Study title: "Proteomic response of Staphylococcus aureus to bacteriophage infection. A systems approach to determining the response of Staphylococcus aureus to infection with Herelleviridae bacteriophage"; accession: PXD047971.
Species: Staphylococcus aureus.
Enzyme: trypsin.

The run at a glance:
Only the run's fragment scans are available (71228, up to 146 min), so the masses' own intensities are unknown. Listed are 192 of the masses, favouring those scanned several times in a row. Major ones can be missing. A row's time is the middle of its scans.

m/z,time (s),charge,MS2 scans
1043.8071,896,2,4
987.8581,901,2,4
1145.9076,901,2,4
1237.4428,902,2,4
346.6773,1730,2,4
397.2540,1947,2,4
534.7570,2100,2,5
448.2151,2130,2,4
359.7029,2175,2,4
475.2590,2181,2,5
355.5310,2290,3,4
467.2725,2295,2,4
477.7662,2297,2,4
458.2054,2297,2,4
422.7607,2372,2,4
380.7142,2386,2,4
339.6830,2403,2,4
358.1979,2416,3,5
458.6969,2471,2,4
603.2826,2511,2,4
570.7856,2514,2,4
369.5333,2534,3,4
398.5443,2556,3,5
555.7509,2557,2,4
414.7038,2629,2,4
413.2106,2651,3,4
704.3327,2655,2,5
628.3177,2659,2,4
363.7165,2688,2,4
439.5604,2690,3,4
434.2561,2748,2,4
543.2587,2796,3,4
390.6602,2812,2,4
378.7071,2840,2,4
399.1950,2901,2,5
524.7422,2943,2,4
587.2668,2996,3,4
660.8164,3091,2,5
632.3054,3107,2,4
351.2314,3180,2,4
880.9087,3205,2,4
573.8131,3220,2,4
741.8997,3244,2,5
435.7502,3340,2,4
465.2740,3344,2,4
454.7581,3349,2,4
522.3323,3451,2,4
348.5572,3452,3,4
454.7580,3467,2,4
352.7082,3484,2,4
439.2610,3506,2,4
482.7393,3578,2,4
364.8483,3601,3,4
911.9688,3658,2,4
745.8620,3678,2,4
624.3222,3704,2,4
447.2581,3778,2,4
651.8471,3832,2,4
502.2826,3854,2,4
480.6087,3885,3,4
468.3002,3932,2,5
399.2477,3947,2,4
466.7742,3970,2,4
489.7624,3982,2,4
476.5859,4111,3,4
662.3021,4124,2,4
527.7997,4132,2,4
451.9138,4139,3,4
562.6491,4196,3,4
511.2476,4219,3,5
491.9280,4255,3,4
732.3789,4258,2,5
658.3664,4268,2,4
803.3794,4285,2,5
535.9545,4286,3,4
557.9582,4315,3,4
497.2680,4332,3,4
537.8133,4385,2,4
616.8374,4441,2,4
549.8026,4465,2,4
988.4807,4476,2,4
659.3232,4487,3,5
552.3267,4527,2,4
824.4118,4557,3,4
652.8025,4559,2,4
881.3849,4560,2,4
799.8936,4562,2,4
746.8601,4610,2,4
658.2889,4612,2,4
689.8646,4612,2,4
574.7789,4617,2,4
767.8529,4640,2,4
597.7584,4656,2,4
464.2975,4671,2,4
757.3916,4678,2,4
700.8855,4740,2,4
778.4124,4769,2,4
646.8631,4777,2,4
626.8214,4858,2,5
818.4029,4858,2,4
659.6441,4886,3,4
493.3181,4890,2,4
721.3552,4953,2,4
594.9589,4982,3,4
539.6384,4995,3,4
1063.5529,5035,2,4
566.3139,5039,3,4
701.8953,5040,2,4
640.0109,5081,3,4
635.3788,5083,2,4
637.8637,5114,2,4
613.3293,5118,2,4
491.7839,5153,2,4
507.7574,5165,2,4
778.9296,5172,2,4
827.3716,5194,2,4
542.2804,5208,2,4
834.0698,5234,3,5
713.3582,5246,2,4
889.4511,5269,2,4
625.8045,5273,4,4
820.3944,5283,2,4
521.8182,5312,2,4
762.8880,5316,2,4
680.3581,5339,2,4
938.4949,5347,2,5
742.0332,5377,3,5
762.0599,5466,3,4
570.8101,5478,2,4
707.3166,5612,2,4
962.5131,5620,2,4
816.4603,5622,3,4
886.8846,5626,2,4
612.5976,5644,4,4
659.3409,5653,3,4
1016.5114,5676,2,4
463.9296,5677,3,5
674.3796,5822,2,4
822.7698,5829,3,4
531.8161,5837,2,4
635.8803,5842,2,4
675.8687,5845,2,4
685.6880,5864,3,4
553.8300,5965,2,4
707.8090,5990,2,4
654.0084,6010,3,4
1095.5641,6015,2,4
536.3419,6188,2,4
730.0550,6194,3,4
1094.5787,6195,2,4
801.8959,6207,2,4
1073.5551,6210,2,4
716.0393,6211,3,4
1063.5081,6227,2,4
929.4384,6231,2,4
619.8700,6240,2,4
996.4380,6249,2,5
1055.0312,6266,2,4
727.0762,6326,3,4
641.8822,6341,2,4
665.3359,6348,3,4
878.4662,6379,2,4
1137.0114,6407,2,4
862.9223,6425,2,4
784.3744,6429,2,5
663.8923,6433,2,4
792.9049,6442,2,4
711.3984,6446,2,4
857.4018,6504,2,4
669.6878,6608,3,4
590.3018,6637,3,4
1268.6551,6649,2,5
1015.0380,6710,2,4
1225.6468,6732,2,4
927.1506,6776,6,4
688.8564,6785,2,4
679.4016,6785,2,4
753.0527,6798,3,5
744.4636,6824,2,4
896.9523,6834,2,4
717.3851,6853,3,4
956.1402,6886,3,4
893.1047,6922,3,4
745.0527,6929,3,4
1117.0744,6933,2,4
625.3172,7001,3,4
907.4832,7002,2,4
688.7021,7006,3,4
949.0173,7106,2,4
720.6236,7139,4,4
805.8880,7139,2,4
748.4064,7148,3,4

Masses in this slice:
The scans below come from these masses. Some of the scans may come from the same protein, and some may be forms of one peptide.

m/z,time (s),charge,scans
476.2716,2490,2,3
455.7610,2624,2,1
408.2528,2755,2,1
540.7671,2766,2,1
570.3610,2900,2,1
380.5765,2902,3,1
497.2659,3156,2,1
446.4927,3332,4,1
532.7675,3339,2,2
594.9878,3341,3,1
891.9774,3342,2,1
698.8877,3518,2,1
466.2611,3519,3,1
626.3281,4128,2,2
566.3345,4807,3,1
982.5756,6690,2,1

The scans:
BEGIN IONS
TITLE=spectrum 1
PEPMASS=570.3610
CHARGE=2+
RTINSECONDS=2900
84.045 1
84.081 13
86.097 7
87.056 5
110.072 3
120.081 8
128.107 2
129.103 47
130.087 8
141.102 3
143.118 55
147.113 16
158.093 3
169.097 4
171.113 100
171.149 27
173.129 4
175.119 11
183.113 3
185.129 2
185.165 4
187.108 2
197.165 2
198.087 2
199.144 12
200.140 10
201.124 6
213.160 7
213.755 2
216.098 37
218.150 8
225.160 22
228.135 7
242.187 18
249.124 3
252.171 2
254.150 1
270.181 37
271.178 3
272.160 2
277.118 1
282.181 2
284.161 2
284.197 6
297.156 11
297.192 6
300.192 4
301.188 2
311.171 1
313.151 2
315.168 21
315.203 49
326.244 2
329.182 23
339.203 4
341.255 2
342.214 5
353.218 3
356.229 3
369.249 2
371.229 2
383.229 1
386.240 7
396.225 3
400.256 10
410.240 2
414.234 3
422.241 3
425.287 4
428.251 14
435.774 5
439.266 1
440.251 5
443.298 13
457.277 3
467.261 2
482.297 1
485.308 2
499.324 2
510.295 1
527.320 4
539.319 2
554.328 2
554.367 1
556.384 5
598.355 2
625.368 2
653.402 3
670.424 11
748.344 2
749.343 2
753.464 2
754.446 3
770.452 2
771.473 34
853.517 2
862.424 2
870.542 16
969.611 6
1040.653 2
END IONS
Match: VAVVTNLKPAK
Confidence: confident, 99%
From: Methionine--tRNA ligase (metG, P67578)
Peak labels:
84.081 immonium K-NH3
86.097 immonium L/I
87.056 immonium N
129.103 y(1)-H2O
130.087 y(1)-NH3
141.102 internal PA-CO
143.118 a(2)
147.113 y(1)
169.097 internal PA
171.113 b(2)
171.149 internal VV-CO
198.087 internal TN-H2O
199.144 internal VV
200.140 y(2)-H2O
201.124 y(2)-NH3
216.098 internal TN
218.150 y(2)
228.135 internal NL
242.187 a(3)
252.171 b(3)-H2O
270.181 b(3)
282.181 internal VVT-H2O
297.156 internal VTN-H2O
297.192 y(3)-H2O
300.192 internal VVT
311.171 internal TNL-H2O
315.168 internal VTN
315.203 y(3)
329.182 internal TNL
341.255 a(4)
356.229 internal NLK
369.249 b(4)
371.229 internal AVVT
386.240 y(7)++
414.234 internal VVTN
425.287 y(4)-H2O
428.251 internal VTNL
435.774 y(8)++
443.298 y(4)
457.277 internal TNLK
485.308 y(9)++
556.384 y(5)
653.402 y(6)-NH3
670.424 y(6)
753.464 y(7)-H2O
754.446 y(7)-NH3
771.473 y(7)
853.517 y(8)-NH3
870.542 y(8)
969.611 y(9)
1040.653 y(10)

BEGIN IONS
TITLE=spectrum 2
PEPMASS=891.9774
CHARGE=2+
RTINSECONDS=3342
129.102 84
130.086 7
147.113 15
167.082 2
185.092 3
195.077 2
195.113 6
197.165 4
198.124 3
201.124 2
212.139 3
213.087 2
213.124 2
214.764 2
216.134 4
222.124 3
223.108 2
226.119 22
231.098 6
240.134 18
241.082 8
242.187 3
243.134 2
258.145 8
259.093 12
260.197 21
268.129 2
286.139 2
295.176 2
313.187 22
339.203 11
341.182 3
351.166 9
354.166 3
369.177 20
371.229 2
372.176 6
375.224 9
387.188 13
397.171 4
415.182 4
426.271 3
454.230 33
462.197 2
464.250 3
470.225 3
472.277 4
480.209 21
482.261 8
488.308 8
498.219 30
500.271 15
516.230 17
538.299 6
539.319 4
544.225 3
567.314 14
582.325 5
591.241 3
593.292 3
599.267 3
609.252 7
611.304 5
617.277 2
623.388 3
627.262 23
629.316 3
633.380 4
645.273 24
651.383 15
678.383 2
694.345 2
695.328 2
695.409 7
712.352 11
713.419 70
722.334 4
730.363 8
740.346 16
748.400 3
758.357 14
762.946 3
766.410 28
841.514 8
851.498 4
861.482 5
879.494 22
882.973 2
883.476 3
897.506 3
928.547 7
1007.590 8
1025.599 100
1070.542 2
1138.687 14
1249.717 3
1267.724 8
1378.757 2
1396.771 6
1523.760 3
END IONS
Match: EEKEEIPSKPQIDIK
Confidence: confident, 99%
From: Methionine--tRNA ligase (metG, P67578)
Peak labels:
129.102 y(1)-H2O
130.086 y(1)-NH3
147.113 y(1)
167.082 internal PS-H2O
185.092 internal PS
198.124 internal PQ-CO
216.134 internal SK
226.119 internal PQ
231.098 a(2)
240.134 internal EK-H2O
241.082 b(2)-H2O
242.187 y(2)-H2O
243.134 internal EI
258.145 internal EK
259.093 b(2)
260.197 y(2)
295.176 internal PSK-H2O
313.187 internal PSK
339.203 internal PQI
354.166 internal EEI-H2O
369.177 b(3)-H2O
372.176 internal EEI
375.224 y(3)
387.188 b(3)
426.271 internal IPSK
454.230 internal PQID
488.308 y(4)
498.219 b(4)-H2O
500.271 internal KEEI
516.230 b(4)
538.299 internal PSKPQ
567.314 internal PQIDI
617.277 a(5)
627.262 b(5)-H2O
645.273 b(5)
651.383 internal PSKPQI
695.409 y(6)-H2O
713.419 y(6)
730.363 a(6)
740.346 b(6)-H2O
758.357 b(6)
841.514 y(7)
882.973 precursor-H2O++
883.476 precursor-H2O++ isotope
928.547 y(8)
1007.590 y(9)-H2O
1025.599 y(9)
1070.542 b(9)
1138.687 y(10)
1249.717 y(11)-H2O
1267.724 y(11)
1378.757 y(12)-H2O
1396.771 y(12)
1523.760 b(13)

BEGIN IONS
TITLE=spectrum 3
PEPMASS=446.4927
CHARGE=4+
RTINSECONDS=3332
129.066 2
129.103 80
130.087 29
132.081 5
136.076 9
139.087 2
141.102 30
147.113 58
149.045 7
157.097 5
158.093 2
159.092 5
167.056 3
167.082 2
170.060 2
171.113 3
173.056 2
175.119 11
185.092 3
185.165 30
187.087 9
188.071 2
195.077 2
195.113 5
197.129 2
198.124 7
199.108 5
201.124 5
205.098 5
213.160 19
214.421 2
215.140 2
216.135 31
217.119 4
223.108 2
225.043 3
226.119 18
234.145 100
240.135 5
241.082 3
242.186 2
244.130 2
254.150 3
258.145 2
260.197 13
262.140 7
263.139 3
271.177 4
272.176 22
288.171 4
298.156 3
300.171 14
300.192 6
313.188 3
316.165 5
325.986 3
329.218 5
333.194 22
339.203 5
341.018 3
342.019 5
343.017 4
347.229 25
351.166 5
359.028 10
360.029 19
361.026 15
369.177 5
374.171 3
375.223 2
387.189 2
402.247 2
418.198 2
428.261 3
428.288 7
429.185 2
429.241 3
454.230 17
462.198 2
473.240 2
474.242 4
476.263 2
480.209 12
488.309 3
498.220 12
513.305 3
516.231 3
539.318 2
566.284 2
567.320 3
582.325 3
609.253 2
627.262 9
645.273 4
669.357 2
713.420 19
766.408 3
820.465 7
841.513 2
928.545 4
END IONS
Same neutral mass as scan 2, at another charge and at about the same time. The peaks in common include scan 2's b(5), y(1), y(2), y(3), y(4), y(6), y(7) and y(8).
Match: EEKEEIPSKPQIDIK
Confidence: confident, 98%
From: Methionine--tRNA ligase (metG, P67578)
Peak labels:
129.103 y(1)-H2O
130.087 y(1)-NH3
147.113 y(1)
185.092 b(3)-H2O++
241.082 b(2)-H2O
242.186 y(2)-H2O
260.197 y(2)
300.171 y(5)-NH3++
313.188 internal PSK
339.203 internal PQI
369.177 b(3)-H2O
375.223 y(3)
387.189 b(3)
454.230 internal PQID
488.309 y(4)
498.220 b(4)-H2O
513.305 y(9)++
516.231 b(4)
627.262 b(5)-H2O
645.273 b(5)
713.420 y(6)
841.513 y(7)
928.545 y(8)

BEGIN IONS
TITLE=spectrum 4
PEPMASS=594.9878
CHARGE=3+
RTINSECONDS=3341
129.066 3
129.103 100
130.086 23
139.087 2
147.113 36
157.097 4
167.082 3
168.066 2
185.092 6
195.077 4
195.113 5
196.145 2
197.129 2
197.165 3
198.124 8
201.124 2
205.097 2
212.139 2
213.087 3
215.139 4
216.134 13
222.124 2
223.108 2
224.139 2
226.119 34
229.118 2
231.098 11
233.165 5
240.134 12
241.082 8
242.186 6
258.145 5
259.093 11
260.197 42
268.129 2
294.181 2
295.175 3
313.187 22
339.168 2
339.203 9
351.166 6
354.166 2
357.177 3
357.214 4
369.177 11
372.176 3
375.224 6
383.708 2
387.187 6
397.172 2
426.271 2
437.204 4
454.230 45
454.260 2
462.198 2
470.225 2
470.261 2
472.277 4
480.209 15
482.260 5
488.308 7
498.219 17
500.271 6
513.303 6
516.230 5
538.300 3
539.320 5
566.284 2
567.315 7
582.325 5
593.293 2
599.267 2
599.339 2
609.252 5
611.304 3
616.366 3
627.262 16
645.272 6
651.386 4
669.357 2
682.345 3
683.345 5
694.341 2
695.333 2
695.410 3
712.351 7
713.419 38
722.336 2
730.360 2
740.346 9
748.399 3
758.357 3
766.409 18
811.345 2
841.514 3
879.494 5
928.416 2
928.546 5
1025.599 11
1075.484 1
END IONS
Same neutral mass as scan 3, in a different charge state and at about the same time. Recurring here: that scan's y(1), y(2), y(3), y(4), y(6), y(7), y(8) and y(9)++.
Match: EEKEEIPSKPQIDIK
Confidence: confident, 99%
From: Methionine--tRNA ligase (metG, P67578)
Peak labels:
129.103 y(1)-H2O
130.086 y(1)-NH3
147.113 y(1)
185.092 b(3)-H2O++
231.098 a(2)
241.082 b(2)-H2O
242.186 y(2)-H2O
259.093 b(2)
260.197 y(2)
295.175 internal PSK-H2O
313.187 internal PSK
339.203 internal PQI
354.166 internal EEI-H2O
357.177 internal QID
357.214 y(6)++
369.177 b(3)-H2O
372.176 internal EEI
375.224 y(3)
387.187 b(3)
426.271 internal IPSK
454.230 internal PQID
470.261 internal QIDI
488.308 y(4)
498.219 b(4)-H2O
500.271 internal KEEI
513.303 y(9)++
516.230 b(4)
538.300 internal PSKPQ
567.315 internal PQIDI
599.339 y(5)-NH3
616.366 y(5)
627.262 b(5)-H2O
645.272 b(5)
651.386 internal PSKPQI
695.410 y(6)-H2O
713.419 y(6)
730.360 a(6)
740.346 b(6)-H2O
758.357 b(6)
841.514 y(7)
928.546 y(8)
1025.599 y(9)

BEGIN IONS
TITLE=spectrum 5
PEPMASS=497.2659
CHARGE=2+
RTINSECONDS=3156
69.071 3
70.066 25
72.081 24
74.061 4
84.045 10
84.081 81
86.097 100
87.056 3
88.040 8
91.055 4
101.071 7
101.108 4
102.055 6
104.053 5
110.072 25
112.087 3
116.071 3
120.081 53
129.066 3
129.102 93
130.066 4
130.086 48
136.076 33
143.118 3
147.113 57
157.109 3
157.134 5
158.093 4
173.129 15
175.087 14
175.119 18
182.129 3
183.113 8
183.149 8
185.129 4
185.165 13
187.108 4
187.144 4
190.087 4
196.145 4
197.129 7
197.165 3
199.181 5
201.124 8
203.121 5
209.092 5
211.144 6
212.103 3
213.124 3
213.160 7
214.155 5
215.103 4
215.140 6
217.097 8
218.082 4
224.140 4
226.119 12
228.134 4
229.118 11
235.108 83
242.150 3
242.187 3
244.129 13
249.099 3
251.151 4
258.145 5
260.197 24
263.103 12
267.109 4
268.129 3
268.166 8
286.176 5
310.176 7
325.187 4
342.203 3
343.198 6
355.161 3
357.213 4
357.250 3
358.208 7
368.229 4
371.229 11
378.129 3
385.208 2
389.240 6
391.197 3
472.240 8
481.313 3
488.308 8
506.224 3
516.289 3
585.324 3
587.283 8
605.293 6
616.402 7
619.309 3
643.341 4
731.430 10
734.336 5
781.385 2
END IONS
Match: DFDKVEIK
Confidence: confident, 99%
From: Methionine--tRNA ligase (metG, P67578)
Peak labels:
72.081 immonium V
84.045 immonium E-H2O
84.081 immonium K-NH3
86.097 immonium L/I
88.040 a(1)
101.108 immonium K
102.055 immonium E
120.081 immonium F
129.102 y(1)-H2O
130.086 y(1)-NH3
147.113 y(1)
201.124 internal VE-CO
229.118 internal VE
235.108 a(2)
242.187 y(2)-H2O
244.129 internal DK
260.197 y(2)
263.103 b(2)
342.203 internal VEI
343.198 internal DKV
357.213 y(6)-H2O++
371.229 y(3)-H2O
378.129 b(3)
389.240 y(3)
391.197 internal FDK
472.240 internal DKVE
488.308 y(4)
506.224 b(4)
587.283 b(5)-H2O
605.293 b(5)
616.402 y(5)
731.430 y(6)
734.336 b(6)

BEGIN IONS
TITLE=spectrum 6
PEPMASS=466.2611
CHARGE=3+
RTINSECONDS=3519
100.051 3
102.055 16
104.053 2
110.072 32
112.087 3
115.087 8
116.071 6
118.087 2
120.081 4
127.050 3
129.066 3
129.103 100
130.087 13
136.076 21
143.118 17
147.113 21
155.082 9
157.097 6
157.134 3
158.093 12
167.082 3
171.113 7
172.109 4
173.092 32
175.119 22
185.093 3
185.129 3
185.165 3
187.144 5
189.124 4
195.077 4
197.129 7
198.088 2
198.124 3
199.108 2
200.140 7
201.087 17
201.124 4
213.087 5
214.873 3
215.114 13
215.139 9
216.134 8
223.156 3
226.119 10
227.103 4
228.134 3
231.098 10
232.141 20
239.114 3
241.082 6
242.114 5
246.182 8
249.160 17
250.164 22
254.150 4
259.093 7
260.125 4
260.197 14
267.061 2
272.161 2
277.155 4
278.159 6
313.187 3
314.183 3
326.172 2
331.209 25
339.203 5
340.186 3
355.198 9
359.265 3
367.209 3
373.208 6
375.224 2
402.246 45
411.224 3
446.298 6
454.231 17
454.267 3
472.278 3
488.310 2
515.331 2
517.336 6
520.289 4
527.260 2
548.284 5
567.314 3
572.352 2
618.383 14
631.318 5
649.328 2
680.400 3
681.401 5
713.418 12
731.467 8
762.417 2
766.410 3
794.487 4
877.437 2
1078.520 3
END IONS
Compared with scan 2, this peptide measures about 386.18 Da lighter. Shared peaks include scan 2's b(2), y(1), y(2), y(3), y(4) and y(6).
Match: EEIPSKPQIDIK
Confidence: fairly confident, 90%
From: Methionine--tRNA ligase (metG, P67578)
Peak labels:
102.055 a(1)
129.103 y(1)-H2O
130.087 y(1)-NH3
147.113 y(1)
231.098 a(2)
241.082 b(2)-H2O
259.093 b(2)
260.197 y(2)
375.224 y(3)
488.310 y(4)
713.418 y(6)

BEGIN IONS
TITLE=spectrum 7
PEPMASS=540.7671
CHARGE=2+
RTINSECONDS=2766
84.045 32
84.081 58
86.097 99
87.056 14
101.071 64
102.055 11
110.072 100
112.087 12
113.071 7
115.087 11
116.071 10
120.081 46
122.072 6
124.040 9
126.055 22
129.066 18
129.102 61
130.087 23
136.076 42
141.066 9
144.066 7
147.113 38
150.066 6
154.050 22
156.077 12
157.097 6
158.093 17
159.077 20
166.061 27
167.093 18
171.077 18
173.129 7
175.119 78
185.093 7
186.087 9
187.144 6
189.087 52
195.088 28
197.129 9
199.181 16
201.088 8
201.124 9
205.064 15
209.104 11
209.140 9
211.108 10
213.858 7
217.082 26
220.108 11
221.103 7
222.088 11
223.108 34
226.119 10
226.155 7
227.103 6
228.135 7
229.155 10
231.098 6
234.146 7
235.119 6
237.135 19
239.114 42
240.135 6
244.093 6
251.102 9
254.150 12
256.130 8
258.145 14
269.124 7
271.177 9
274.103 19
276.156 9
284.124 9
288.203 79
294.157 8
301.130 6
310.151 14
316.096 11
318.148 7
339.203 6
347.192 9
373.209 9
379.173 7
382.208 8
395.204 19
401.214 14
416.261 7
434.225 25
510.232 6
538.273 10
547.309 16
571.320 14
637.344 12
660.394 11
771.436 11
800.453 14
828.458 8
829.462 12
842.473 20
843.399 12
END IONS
Match: SEGM[+15.9949]ILSAEK
Confidence: confident, 99%
From: Methionine--tRNA ligase (metG, P67578)
Peak labels:
84.045 immonium E-H2O
84.081 immonium K-NH3
86.097 immonium L/I
102.055 immonium E
129.102 y(1)-H2O
130.087 y(1)-NH3
147.113 y(1)
189.087 a(2)
217.082 b(2)
258.145 y(2)-H2O
274.103 b(3)
276.156 y(2)
347.192 y(3)
434.225 y(4)
547.309 y(5)
660.394 y(6)
800.453 y(8)-CH4SO

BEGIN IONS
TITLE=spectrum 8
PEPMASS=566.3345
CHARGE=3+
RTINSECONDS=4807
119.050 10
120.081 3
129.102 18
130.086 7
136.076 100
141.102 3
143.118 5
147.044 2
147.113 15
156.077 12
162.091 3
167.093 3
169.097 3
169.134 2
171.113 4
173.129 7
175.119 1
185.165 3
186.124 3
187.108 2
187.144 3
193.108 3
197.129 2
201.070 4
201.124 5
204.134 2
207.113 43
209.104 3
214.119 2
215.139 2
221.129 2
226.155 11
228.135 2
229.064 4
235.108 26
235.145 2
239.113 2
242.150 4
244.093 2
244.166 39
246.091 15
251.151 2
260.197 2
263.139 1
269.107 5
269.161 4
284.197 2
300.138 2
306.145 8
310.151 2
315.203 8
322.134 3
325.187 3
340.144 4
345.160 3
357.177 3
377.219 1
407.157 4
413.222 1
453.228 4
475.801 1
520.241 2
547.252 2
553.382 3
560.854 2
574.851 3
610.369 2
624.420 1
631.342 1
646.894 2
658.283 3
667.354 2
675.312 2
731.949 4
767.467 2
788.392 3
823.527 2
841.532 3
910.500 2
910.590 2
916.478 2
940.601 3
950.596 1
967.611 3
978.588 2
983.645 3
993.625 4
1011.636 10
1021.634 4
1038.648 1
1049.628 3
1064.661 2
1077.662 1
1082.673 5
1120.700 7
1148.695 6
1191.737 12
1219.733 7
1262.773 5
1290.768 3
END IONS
Match: YAAVLLRPFLTHAPK
Confidence: confident, 99%
From: Methionine--tRNA ligase (metG, P67578)
Peak labels:
120.081 immonium F
129.102 y(1)-H2O
130.086 y(1)-NH3
136.076 immonium Y
141.102 internal AP-CO
143.118 internal AV-CO
147.113 y(1)
169.097 internal AP
171.113 internal AV
187.144 internal LT-CO
197.129 internal LT-H2O
207.113 a(2)
209.104 internal HA
215.139 internal LT
226.155 y(2)-H2O
235.108 b(2)
239.113 internal TH
242.150 internal AAV
244.166 y(2)
284.197 internal AVL
306.145 b(3)
310.151 internal THA
315.203 y(3)
325.187 y(6)-NH3++
646.894 y(11)++
667.354 internal PFLTHA
731.949 y(13)++
767.467 y(14)++

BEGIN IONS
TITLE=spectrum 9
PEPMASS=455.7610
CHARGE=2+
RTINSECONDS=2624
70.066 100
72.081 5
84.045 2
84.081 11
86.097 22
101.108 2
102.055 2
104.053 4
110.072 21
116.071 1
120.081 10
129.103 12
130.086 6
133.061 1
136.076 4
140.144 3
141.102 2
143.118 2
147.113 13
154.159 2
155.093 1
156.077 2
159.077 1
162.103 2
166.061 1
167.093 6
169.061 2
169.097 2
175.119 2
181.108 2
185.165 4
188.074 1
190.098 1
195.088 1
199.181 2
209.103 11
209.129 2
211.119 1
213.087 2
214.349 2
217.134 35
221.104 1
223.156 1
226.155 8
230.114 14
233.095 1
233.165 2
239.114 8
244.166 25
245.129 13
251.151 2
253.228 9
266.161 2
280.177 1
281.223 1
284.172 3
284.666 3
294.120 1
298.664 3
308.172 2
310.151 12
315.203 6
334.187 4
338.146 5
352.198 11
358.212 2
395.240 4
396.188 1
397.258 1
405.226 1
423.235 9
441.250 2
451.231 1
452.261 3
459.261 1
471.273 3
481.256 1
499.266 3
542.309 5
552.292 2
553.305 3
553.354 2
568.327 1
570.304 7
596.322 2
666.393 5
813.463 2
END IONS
Compared with scan 8, the neutral mass is about 786.47 Da lighter. Recurring here: that scan's y(1), y(2) and y(3).
Match: PFLTHAPK
Confidence: confident, 99%
From: Methionine--tRNA ligase (metG, P67578)
Peak labels:
70.066 immonium P
84.081 immonium K-NH3
86.097 immonium L/I
101.108 immonium K
110.072 immonium H
120.081 immonium F
129.103 y(1)-H2O
130.086 y(1)-NH3
141.102 internal AP-CO
147.113 y(1)
169.097 internal AP
181.108 internal HA-CO
209.103 internal HA
211.119 internal TH-CO
217.134 a(2)
221.104 internal TH-H2O
226.155 y(2)-H2O
239.114 internal TH
244.166 y(2)
245.129 b(2)
298.664 b(5)++
310.151 internal THA
315.203 y(3)
334.187 internal LTH-H2O
352.198 internal LTH
358.212 b(3)
423.235 internal LTHA
441.250 b(4)-H2O
452.261 y(4)
459.261 b(4)
499.266 internal FLTH
553.305 y(5)
568.327 a(5)
596.322 b(5)
666.393 y(6)
813.463 y(7)

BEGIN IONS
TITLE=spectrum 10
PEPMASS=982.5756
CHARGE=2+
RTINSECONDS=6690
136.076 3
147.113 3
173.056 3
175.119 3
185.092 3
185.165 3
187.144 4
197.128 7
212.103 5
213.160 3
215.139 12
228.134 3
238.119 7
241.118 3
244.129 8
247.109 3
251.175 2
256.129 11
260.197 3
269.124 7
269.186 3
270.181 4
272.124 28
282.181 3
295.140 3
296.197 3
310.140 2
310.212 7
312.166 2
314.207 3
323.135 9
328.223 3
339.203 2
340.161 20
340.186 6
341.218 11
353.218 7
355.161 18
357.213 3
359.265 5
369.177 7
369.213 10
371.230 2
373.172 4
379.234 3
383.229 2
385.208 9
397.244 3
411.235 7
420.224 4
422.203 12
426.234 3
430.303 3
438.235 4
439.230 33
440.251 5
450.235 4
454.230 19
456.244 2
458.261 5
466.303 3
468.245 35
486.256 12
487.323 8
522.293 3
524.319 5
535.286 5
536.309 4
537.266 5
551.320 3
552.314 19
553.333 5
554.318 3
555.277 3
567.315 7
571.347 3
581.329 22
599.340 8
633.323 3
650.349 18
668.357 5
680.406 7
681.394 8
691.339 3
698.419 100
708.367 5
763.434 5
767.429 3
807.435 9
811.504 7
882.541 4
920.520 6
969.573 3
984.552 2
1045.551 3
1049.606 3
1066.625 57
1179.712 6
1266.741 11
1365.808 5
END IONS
Match: DGVLTLVSLPSAIPNGAVIK
Confidence: confident, 99%
From: Methionine--tRNA ligase (metG, P67578)
Peak labels:
147.113 y(1)
173.056 b(2)
185.092 internal PS
185.165 internal VL-CO
187.144 internal LT-CO
197.128 internal LT-H2O
212.103 internal PN
213.160 internal VL
215.139 internal LT
228.134 internal GAV
238.119 internal PSA-H2O
244.129 a(3)
256.129 internal PSA
260.197 y(2)
269.124 internal PNG
270.181 internal GVL
272.124 b(3)
282.181 internal AIP
296.197 internal VLT-H2O
310.212 internal LTL-H2O
314.207 internal VLT
328.223 internal LTL
340.161 internal PNGA
341.218 internal GAVI
357.213 a(4)
359.265 y(3)
369.213 internal LPSA
371.230 internal GVLT
385.208 b(4)
397.244 internal VSLP
430.303 y(4)
439.230 internal PNGAV
458.261 a(5)
468.245 b(5)-H2O
486.256 b(5)
487.323 y(5)
552.314 internal PNGAVI
571.347 a(6)
581.329 b(6)-H2O
599.340 b(6)
681.394 y(7)-NH3
767.429 b(8)-H2O
811.504 y(8)
882.541 y(9)
969.573 y(10)
1049.606 y(11)-NH3
1066.625 y(11)
1179.712 y(12)
1266.741 b(13)
1365.808 y(14)

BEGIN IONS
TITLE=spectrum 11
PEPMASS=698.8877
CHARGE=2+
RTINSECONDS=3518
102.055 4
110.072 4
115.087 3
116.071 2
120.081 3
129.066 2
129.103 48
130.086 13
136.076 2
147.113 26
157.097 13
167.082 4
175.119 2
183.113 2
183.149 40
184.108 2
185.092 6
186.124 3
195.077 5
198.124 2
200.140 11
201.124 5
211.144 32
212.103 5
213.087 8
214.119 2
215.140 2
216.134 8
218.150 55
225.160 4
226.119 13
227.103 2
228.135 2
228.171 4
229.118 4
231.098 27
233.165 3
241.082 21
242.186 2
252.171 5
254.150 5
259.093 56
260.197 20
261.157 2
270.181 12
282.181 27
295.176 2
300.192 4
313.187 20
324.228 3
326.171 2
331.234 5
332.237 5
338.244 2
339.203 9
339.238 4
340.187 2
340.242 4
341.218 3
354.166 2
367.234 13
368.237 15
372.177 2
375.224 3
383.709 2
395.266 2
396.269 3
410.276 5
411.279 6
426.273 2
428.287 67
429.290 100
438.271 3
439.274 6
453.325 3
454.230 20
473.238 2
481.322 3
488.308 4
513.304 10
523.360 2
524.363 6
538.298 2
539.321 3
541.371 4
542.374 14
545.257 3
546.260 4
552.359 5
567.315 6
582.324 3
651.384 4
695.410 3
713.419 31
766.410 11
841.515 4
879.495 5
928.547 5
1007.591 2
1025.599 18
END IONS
The same neutral mass as scan 6, at another charge and at about the same time. Recurring here: scan 6's b(2), y(1), y(2), y(3), y(4) and y(6).
Match: EEIPSKPQIDIK
Confidence: confident, 99%
From: Methionine--tRNA ligase (metG, P67578)
Peak labels:
102.055 a(1)
129.103 y(1)-H2O
130.086 y(1)-NH3
147.113 y(1)
231.098 a(2)
241.082 b(2)-H2O
242.186 y(2)-H2O
259.093 b(2)
260.197 y(2)
295.176 internal PSK-H2O
313.187 internal PSK
339.203 internal PQI
340.187 internal EIP
354.166 b(3)-H2O
372.177 b(3)
375.224 y(3)
426.273 internal IPSK
454.230 internal PQID
488.308 y(4)
513.304 y(9)++
538.298 internal PSKPQ
567.315 internal PQIDI
651.384 internal PSKPQI
695.410 y(6)-H2O
713.419 y(6)
841.515 y(7)
928.547 y(8)
1007.591 y(9)-H2O
1025.599 y(9)

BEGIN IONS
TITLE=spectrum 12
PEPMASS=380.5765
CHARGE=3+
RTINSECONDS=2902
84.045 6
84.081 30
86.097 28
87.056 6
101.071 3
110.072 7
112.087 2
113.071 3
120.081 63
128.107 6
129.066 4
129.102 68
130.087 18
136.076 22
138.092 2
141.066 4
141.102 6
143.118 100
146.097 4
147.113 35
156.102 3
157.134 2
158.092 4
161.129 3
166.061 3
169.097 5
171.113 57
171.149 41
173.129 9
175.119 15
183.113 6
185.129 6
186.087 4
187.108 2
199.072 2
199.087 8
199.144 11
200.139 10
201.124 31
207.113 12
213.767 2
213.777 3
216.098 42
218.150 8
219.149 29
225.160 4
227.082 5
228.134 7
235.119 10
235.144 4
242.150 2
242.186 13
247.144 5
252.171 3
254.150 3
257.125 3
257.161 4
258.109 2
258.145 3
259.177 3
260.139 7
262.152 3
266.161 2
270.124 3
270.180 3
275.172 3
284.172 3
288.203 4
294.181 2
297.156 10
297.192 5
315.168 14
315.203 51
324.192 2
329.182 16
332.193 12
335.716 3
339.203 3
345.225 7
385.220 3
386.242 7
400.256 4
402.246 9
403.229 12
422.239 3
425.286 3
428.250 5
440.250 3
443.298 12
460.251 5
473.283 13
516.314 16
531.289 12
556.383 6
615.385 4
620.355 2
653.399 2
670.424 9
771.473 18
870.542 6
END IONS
The same neutral mass as scan 1, in a different charge state and at about the same time. Shared peaks include that scan's y(2), y(3), y(4), y(5), y(6), y(7), y(7)++ and y(8).
Match: VAVVTNLKPAK
Confidence: confident, 99%
From: Methionine--tRNA ligase (metG, P67578)
Peak labels:
84.081 immonium K-NH3
86.097 immonium L/I
87.056 immonium N
129.102 y(1)-H2O
130.087 y(1)-NH3
143.118 a(2)
147.113 y(1)
171.113 b(2)
200.139 y(2)-H2O
201.124 y(2)-NH3
218.150 y(2)
242.186 a(3)
252.171 b(3)-H2O
270.180 b(3)
297.156 internal VTN-H2O
297.192 y(3)-H2O
315.168 internal VTN
315.203 y(3)
329.182 internal TNL
335.716 y(6)++
386.242 y(7)++
425.286 y(4)-H2O
428.250 internal VTNL
443.298 y(4)
556.383 y(5)
653.399 y(6)-NH3
670.424 y(6)
771.473 y(7)
870.542 y(8)

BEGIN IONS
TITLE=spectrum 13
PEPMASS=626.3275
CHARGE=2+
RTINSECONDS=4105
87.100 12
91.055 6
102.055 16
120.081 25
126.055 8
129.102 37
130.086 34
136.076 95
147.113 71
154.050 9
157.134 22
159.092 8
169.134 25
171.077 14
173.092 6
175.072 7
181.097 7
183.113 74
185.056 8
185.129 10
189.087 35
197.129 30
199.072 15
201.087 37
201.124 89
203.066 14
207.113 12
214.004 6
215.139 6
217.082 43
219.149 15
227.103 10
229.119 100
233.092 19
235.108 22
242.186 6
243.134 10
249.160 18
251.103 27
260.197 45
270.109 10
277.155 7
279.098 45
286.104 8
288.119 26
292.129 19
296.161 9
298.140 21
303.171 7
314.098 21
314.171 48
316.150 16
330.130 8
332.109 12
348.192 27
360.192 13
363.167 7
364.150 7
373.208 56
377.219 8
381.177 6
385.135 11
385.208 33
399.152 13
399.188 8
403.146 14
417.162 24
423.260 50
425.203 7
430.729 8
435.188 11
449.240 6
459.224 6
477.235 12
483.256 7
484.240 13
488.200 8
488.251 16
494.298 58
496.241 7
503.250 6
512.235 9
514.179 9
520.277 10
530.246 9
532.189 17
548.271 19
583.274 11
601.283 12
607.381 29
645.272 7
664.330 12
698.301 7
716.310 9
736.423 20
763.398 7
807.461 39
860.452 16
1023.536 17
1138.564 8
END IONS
Match: LDSEAEIAYIK
Confidence: confident, 99%
From: Methionine--tRNA ligase (metG, P67578)
Peak labels:
102.055 immonium E
129.102 y(1)-H2O
130.086 y(1)-NH3
136.076 immonium Y
147.113 y(1)
201.124 a(2)
229.119 b(2)
242.186 y(2)-H2O
260.197 y(2)
270.109 internal SEA-H2O
288.119 internal SEA
296.161 internal AEI-H2O
298.140 b(3)-H2O
314.098 internal DSE-H2O
314.171 internal AEI
316.150 b(3)
330.130 internal EAE
332.109 internal DSE
348.192 internal IAY
385.208 internal AEIA
403.146 internal DSEA
417.162 internal SEAE
423.260 y(3)
477.235 internal EIAY
494.298 y(4)
607.381 y(5)
645.272 b(6)
736.423 y(6)
807.461 y(7)
1023.536 y(9)
1138.564 y(10)

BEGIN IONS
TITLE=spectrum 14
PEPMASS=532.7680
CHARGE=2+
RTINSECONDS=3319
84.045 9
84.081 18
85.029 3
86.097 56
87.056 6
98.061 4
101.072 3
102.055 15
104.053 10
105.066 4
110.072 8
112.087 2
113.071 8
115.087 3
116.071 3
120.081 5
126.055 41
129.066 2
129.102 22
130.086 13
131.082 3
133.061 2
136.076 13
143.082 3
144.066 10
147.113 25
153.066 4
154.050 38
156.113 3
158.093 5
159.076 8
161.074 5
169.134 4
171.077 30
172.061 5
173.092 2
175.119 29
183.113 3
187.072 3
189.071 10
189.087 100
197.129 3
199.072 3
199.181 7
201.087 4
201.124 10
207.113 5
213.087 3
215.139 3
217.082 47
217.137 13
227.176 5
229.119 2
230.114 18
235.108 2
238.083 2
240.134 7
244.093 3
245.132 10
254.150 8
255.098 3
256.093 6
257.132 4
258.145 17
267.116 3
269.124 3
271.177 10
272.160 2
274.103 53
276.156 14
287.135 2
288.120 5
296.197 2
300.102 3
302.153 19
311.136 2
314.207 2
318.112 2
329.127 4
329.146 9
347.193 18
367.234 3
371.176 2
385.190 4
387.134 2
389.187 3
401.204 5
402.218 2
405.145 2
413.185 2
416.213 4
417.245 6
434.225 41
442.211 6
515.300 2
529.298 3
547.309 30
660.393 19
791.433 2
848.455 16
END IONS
Relative to scan 7, the neutral mass is about 16.00 Da lighter. Shared peaks include scan 7's b(2), b(3), y(1), y(2), y(3), y(4), y(5) and y(6).
Match: SEGMILSAEK
Confidence: confident, 99%
From: Methionine--tRNA ligase (metG, P67578)
Peak labels:
84.045 immonium E-H2O
84.081 immonium K-NH3
86.097 immonium L/I
102.055 immonium E
104.053 immonium M
129.102 y(1)-H2O
130.086 y(1)-NH3
131.082 internal SA-CO
147.113 y(1)
159.076 internal SA
161.074 internal GM-CO
173.092 internal AE-CO
183.113 internal LS-H2O
187.072 internal EG
189.071 internal GM
189.087 a(2)
199.072 b(2)-H2O
199.181 internal IL-CO
201.087 internal AE
201.124 internal LS
217.082 b(2)
217.137 internal MI-CO
227.176 internal IL
245.132 internal MI
254.150 internal LSA-H2O
256.093 b(3)-H2O
258.145 y(2)-H2O
272.160 internal LSA
274.103 b(3)
276.156 y(2)
288.120 internal SAE
296.197 internal ILS-H2O
300.102 internal EGM-H2O
302.153 internal GMI
314.207 internal ILS
318.112 internal EGM
347.193 y(3)
387.134 b(4)-H2O
401.204 internal LSAE
405.145 b(4)
416.213 y(4)-H2O
434.225 y(4)
529.298 y(5)-H2O
547.309 y(5)
660.393 y(6)
791.433 y(7)
848.455 y(8)

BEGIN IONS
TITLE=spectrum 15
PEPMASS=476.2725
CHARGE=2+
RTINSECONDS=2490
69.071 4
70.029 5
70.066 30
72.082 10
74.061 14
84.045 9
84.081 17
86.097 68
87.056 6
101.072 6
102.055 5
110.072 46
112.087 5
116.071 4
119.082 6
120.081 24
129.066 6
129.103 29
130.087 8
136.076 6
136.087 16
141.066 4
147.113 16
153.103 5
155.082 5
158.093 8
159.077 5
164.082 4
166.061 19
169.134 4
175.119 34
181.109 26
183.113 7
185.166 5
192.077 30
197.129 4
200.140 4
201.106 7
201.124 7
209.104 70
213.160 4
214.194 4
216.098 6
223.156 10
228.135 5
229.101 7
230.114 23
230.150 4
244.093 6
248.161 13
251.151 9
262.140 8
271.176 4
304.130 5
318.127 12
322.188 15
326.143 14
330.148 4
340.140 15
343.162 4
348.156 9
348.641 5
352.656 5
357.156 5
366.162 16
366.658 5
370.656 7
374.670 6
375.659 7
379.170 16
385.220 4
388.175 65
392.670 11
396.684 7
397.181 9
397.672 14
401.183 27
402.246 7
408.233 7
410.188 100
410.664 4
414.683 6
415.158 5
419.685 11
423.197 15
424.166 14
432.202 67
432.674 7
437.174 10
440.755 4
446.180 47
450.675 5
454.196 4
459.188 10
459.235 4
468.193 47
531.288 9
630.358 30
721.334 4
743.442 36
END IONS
Match: AHLVENIR
Confidence: confident, 99%
From: Methionine--tRNA ligase (metG, P67578)
Peak labels:
72.082 immonium V
84.045 immonium E-H2O
86.097 immonium L/I
87.056 immonium N
102.055 immonium E
110.072 immonium H
112.087 immonium R-NH3
158.093 y(1)-NH3
175.119 y(1)
181.109 a(2)
209.104 b(2)
271.176 y(2)-NH3
322.188 b(3)
343.162 internal VEN
385.220 y(3)-NH3
402.246 y(3)
440.755 y(7)++
531.288 y(4)
630.358 y(5)
743.442 y(6)

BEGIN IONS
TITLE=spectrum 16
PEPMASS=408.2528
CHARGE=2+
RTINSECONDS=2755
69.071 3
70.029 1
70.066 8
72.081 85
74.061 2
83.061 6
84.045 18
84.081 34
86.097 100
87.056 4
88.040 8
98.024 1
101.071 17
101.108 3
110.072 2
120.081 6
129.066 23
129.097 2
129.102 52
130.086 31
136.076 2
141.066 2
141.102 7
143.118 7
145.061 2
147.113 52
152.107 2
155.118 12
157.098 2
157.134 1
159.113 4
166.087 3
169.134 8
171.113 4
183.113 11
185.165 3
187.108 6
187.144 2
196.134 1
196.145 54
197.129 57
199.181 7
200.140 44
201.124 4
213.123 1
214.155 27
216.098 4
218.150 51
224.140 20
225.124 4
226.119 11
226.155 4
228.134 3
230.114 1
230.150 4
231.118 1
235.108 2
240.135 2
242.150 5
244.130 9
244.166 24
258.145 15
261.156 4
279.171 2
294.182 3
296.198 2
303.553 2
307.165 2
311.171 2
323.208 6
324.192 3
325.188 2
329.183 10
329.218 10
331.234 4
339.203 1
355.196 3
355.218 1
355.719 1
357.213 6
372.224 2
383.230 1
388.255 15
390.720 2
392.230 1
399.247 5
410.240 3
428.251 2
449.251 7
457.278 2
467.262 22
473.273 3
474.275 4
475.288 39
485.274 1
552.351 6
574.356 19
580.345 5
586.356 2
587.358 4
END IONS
Match: QIVSGIAK
Confidence: confident, 99%
From: Methionine--tRNA ligase (metG, P67578)
Peak labels:
72.081 immonium V
84.045 immonium Q-NH3
84.081 immonium K-NH3
86.097 immonium L/I
101.071 a(1)
101.108 immonium K
129.102 y(1)-H2O
130.086 y(1)-NH3
143.118 internal GI-CO
145.061 internal SG
147.113 y(1)
159.113 internal VS-CO
171.113 internal GI
187.108 internal VS
200.140 y(2)-H2O
201.124 y(2)-NH3
214.155 a(2)
218.150 y(2)
224.140 b(2)-H2O
225.124 b(2)-NH3
226.119 internal VSG-H2O
240.135 internal SGI-H2O
242.150 b(2)
244.130 internal VSG
258.145 internal SGI
279.171 y(6)-NH3++
323.208 b(3)-H2O
324.192 b(3)-NH3
329.183 internal SGIA
331.234 y(3)
357.213 internal IVSG
388.255 y(4)
399.247 precursor-H2O++
410.240 b(4)-H2O
428.251 b(4)
457.278 y(5)-H2O
467.262 b(5)-H2O
475.288 y(5)
485.274 b(5)
574.356 y(6)
580.345 b(6)-H2O

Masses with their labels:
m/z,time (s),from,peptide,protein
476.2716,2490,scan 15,AHLVENIR,metG
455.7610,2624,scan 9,PFLTHAPK,metG
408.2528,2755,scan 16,QIVSGIAK,metG
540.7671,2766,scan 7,SEGM[+15.9949]ILSAEK,metG
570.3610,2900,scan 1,VAVVTNLKPAK,metG
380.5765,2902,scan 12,VAVVTNLKPAK,metG
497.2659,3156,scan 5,DFDKVEIK,metG
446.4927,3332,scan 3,EEKEEIPSKPQIDIK,metG
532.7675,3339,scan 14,SEGMILSAEK,metG
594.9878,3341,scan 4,EEKEEIPSKPQIDIK,metG
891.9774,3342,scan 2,EEKEEIPSKPQIDIK,metG
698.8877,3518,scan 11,EEIPSKPQIDIK,metG
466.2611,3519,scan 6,EEIPSKPQIDIK,metG
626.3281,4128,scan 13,LDSEAEIAYIK,metG
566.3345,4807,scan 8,YAAVLLRPFLTHAPK,metG
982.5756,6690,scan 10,DGVLTLVSLPSAIPNGAVIK,metG

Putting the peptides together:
- Scans 1, 2, 3, 4, 5, 6, 7, 8, 9, 10, 11, 12, 13, 14, 15 and 16: 11 peptides of Methionine--tRNA ligase (metG, P67578). These scans cover residues 458-480, 522-532, 542-564, 593-600, 612-622 and 628-657 of its 657 residues.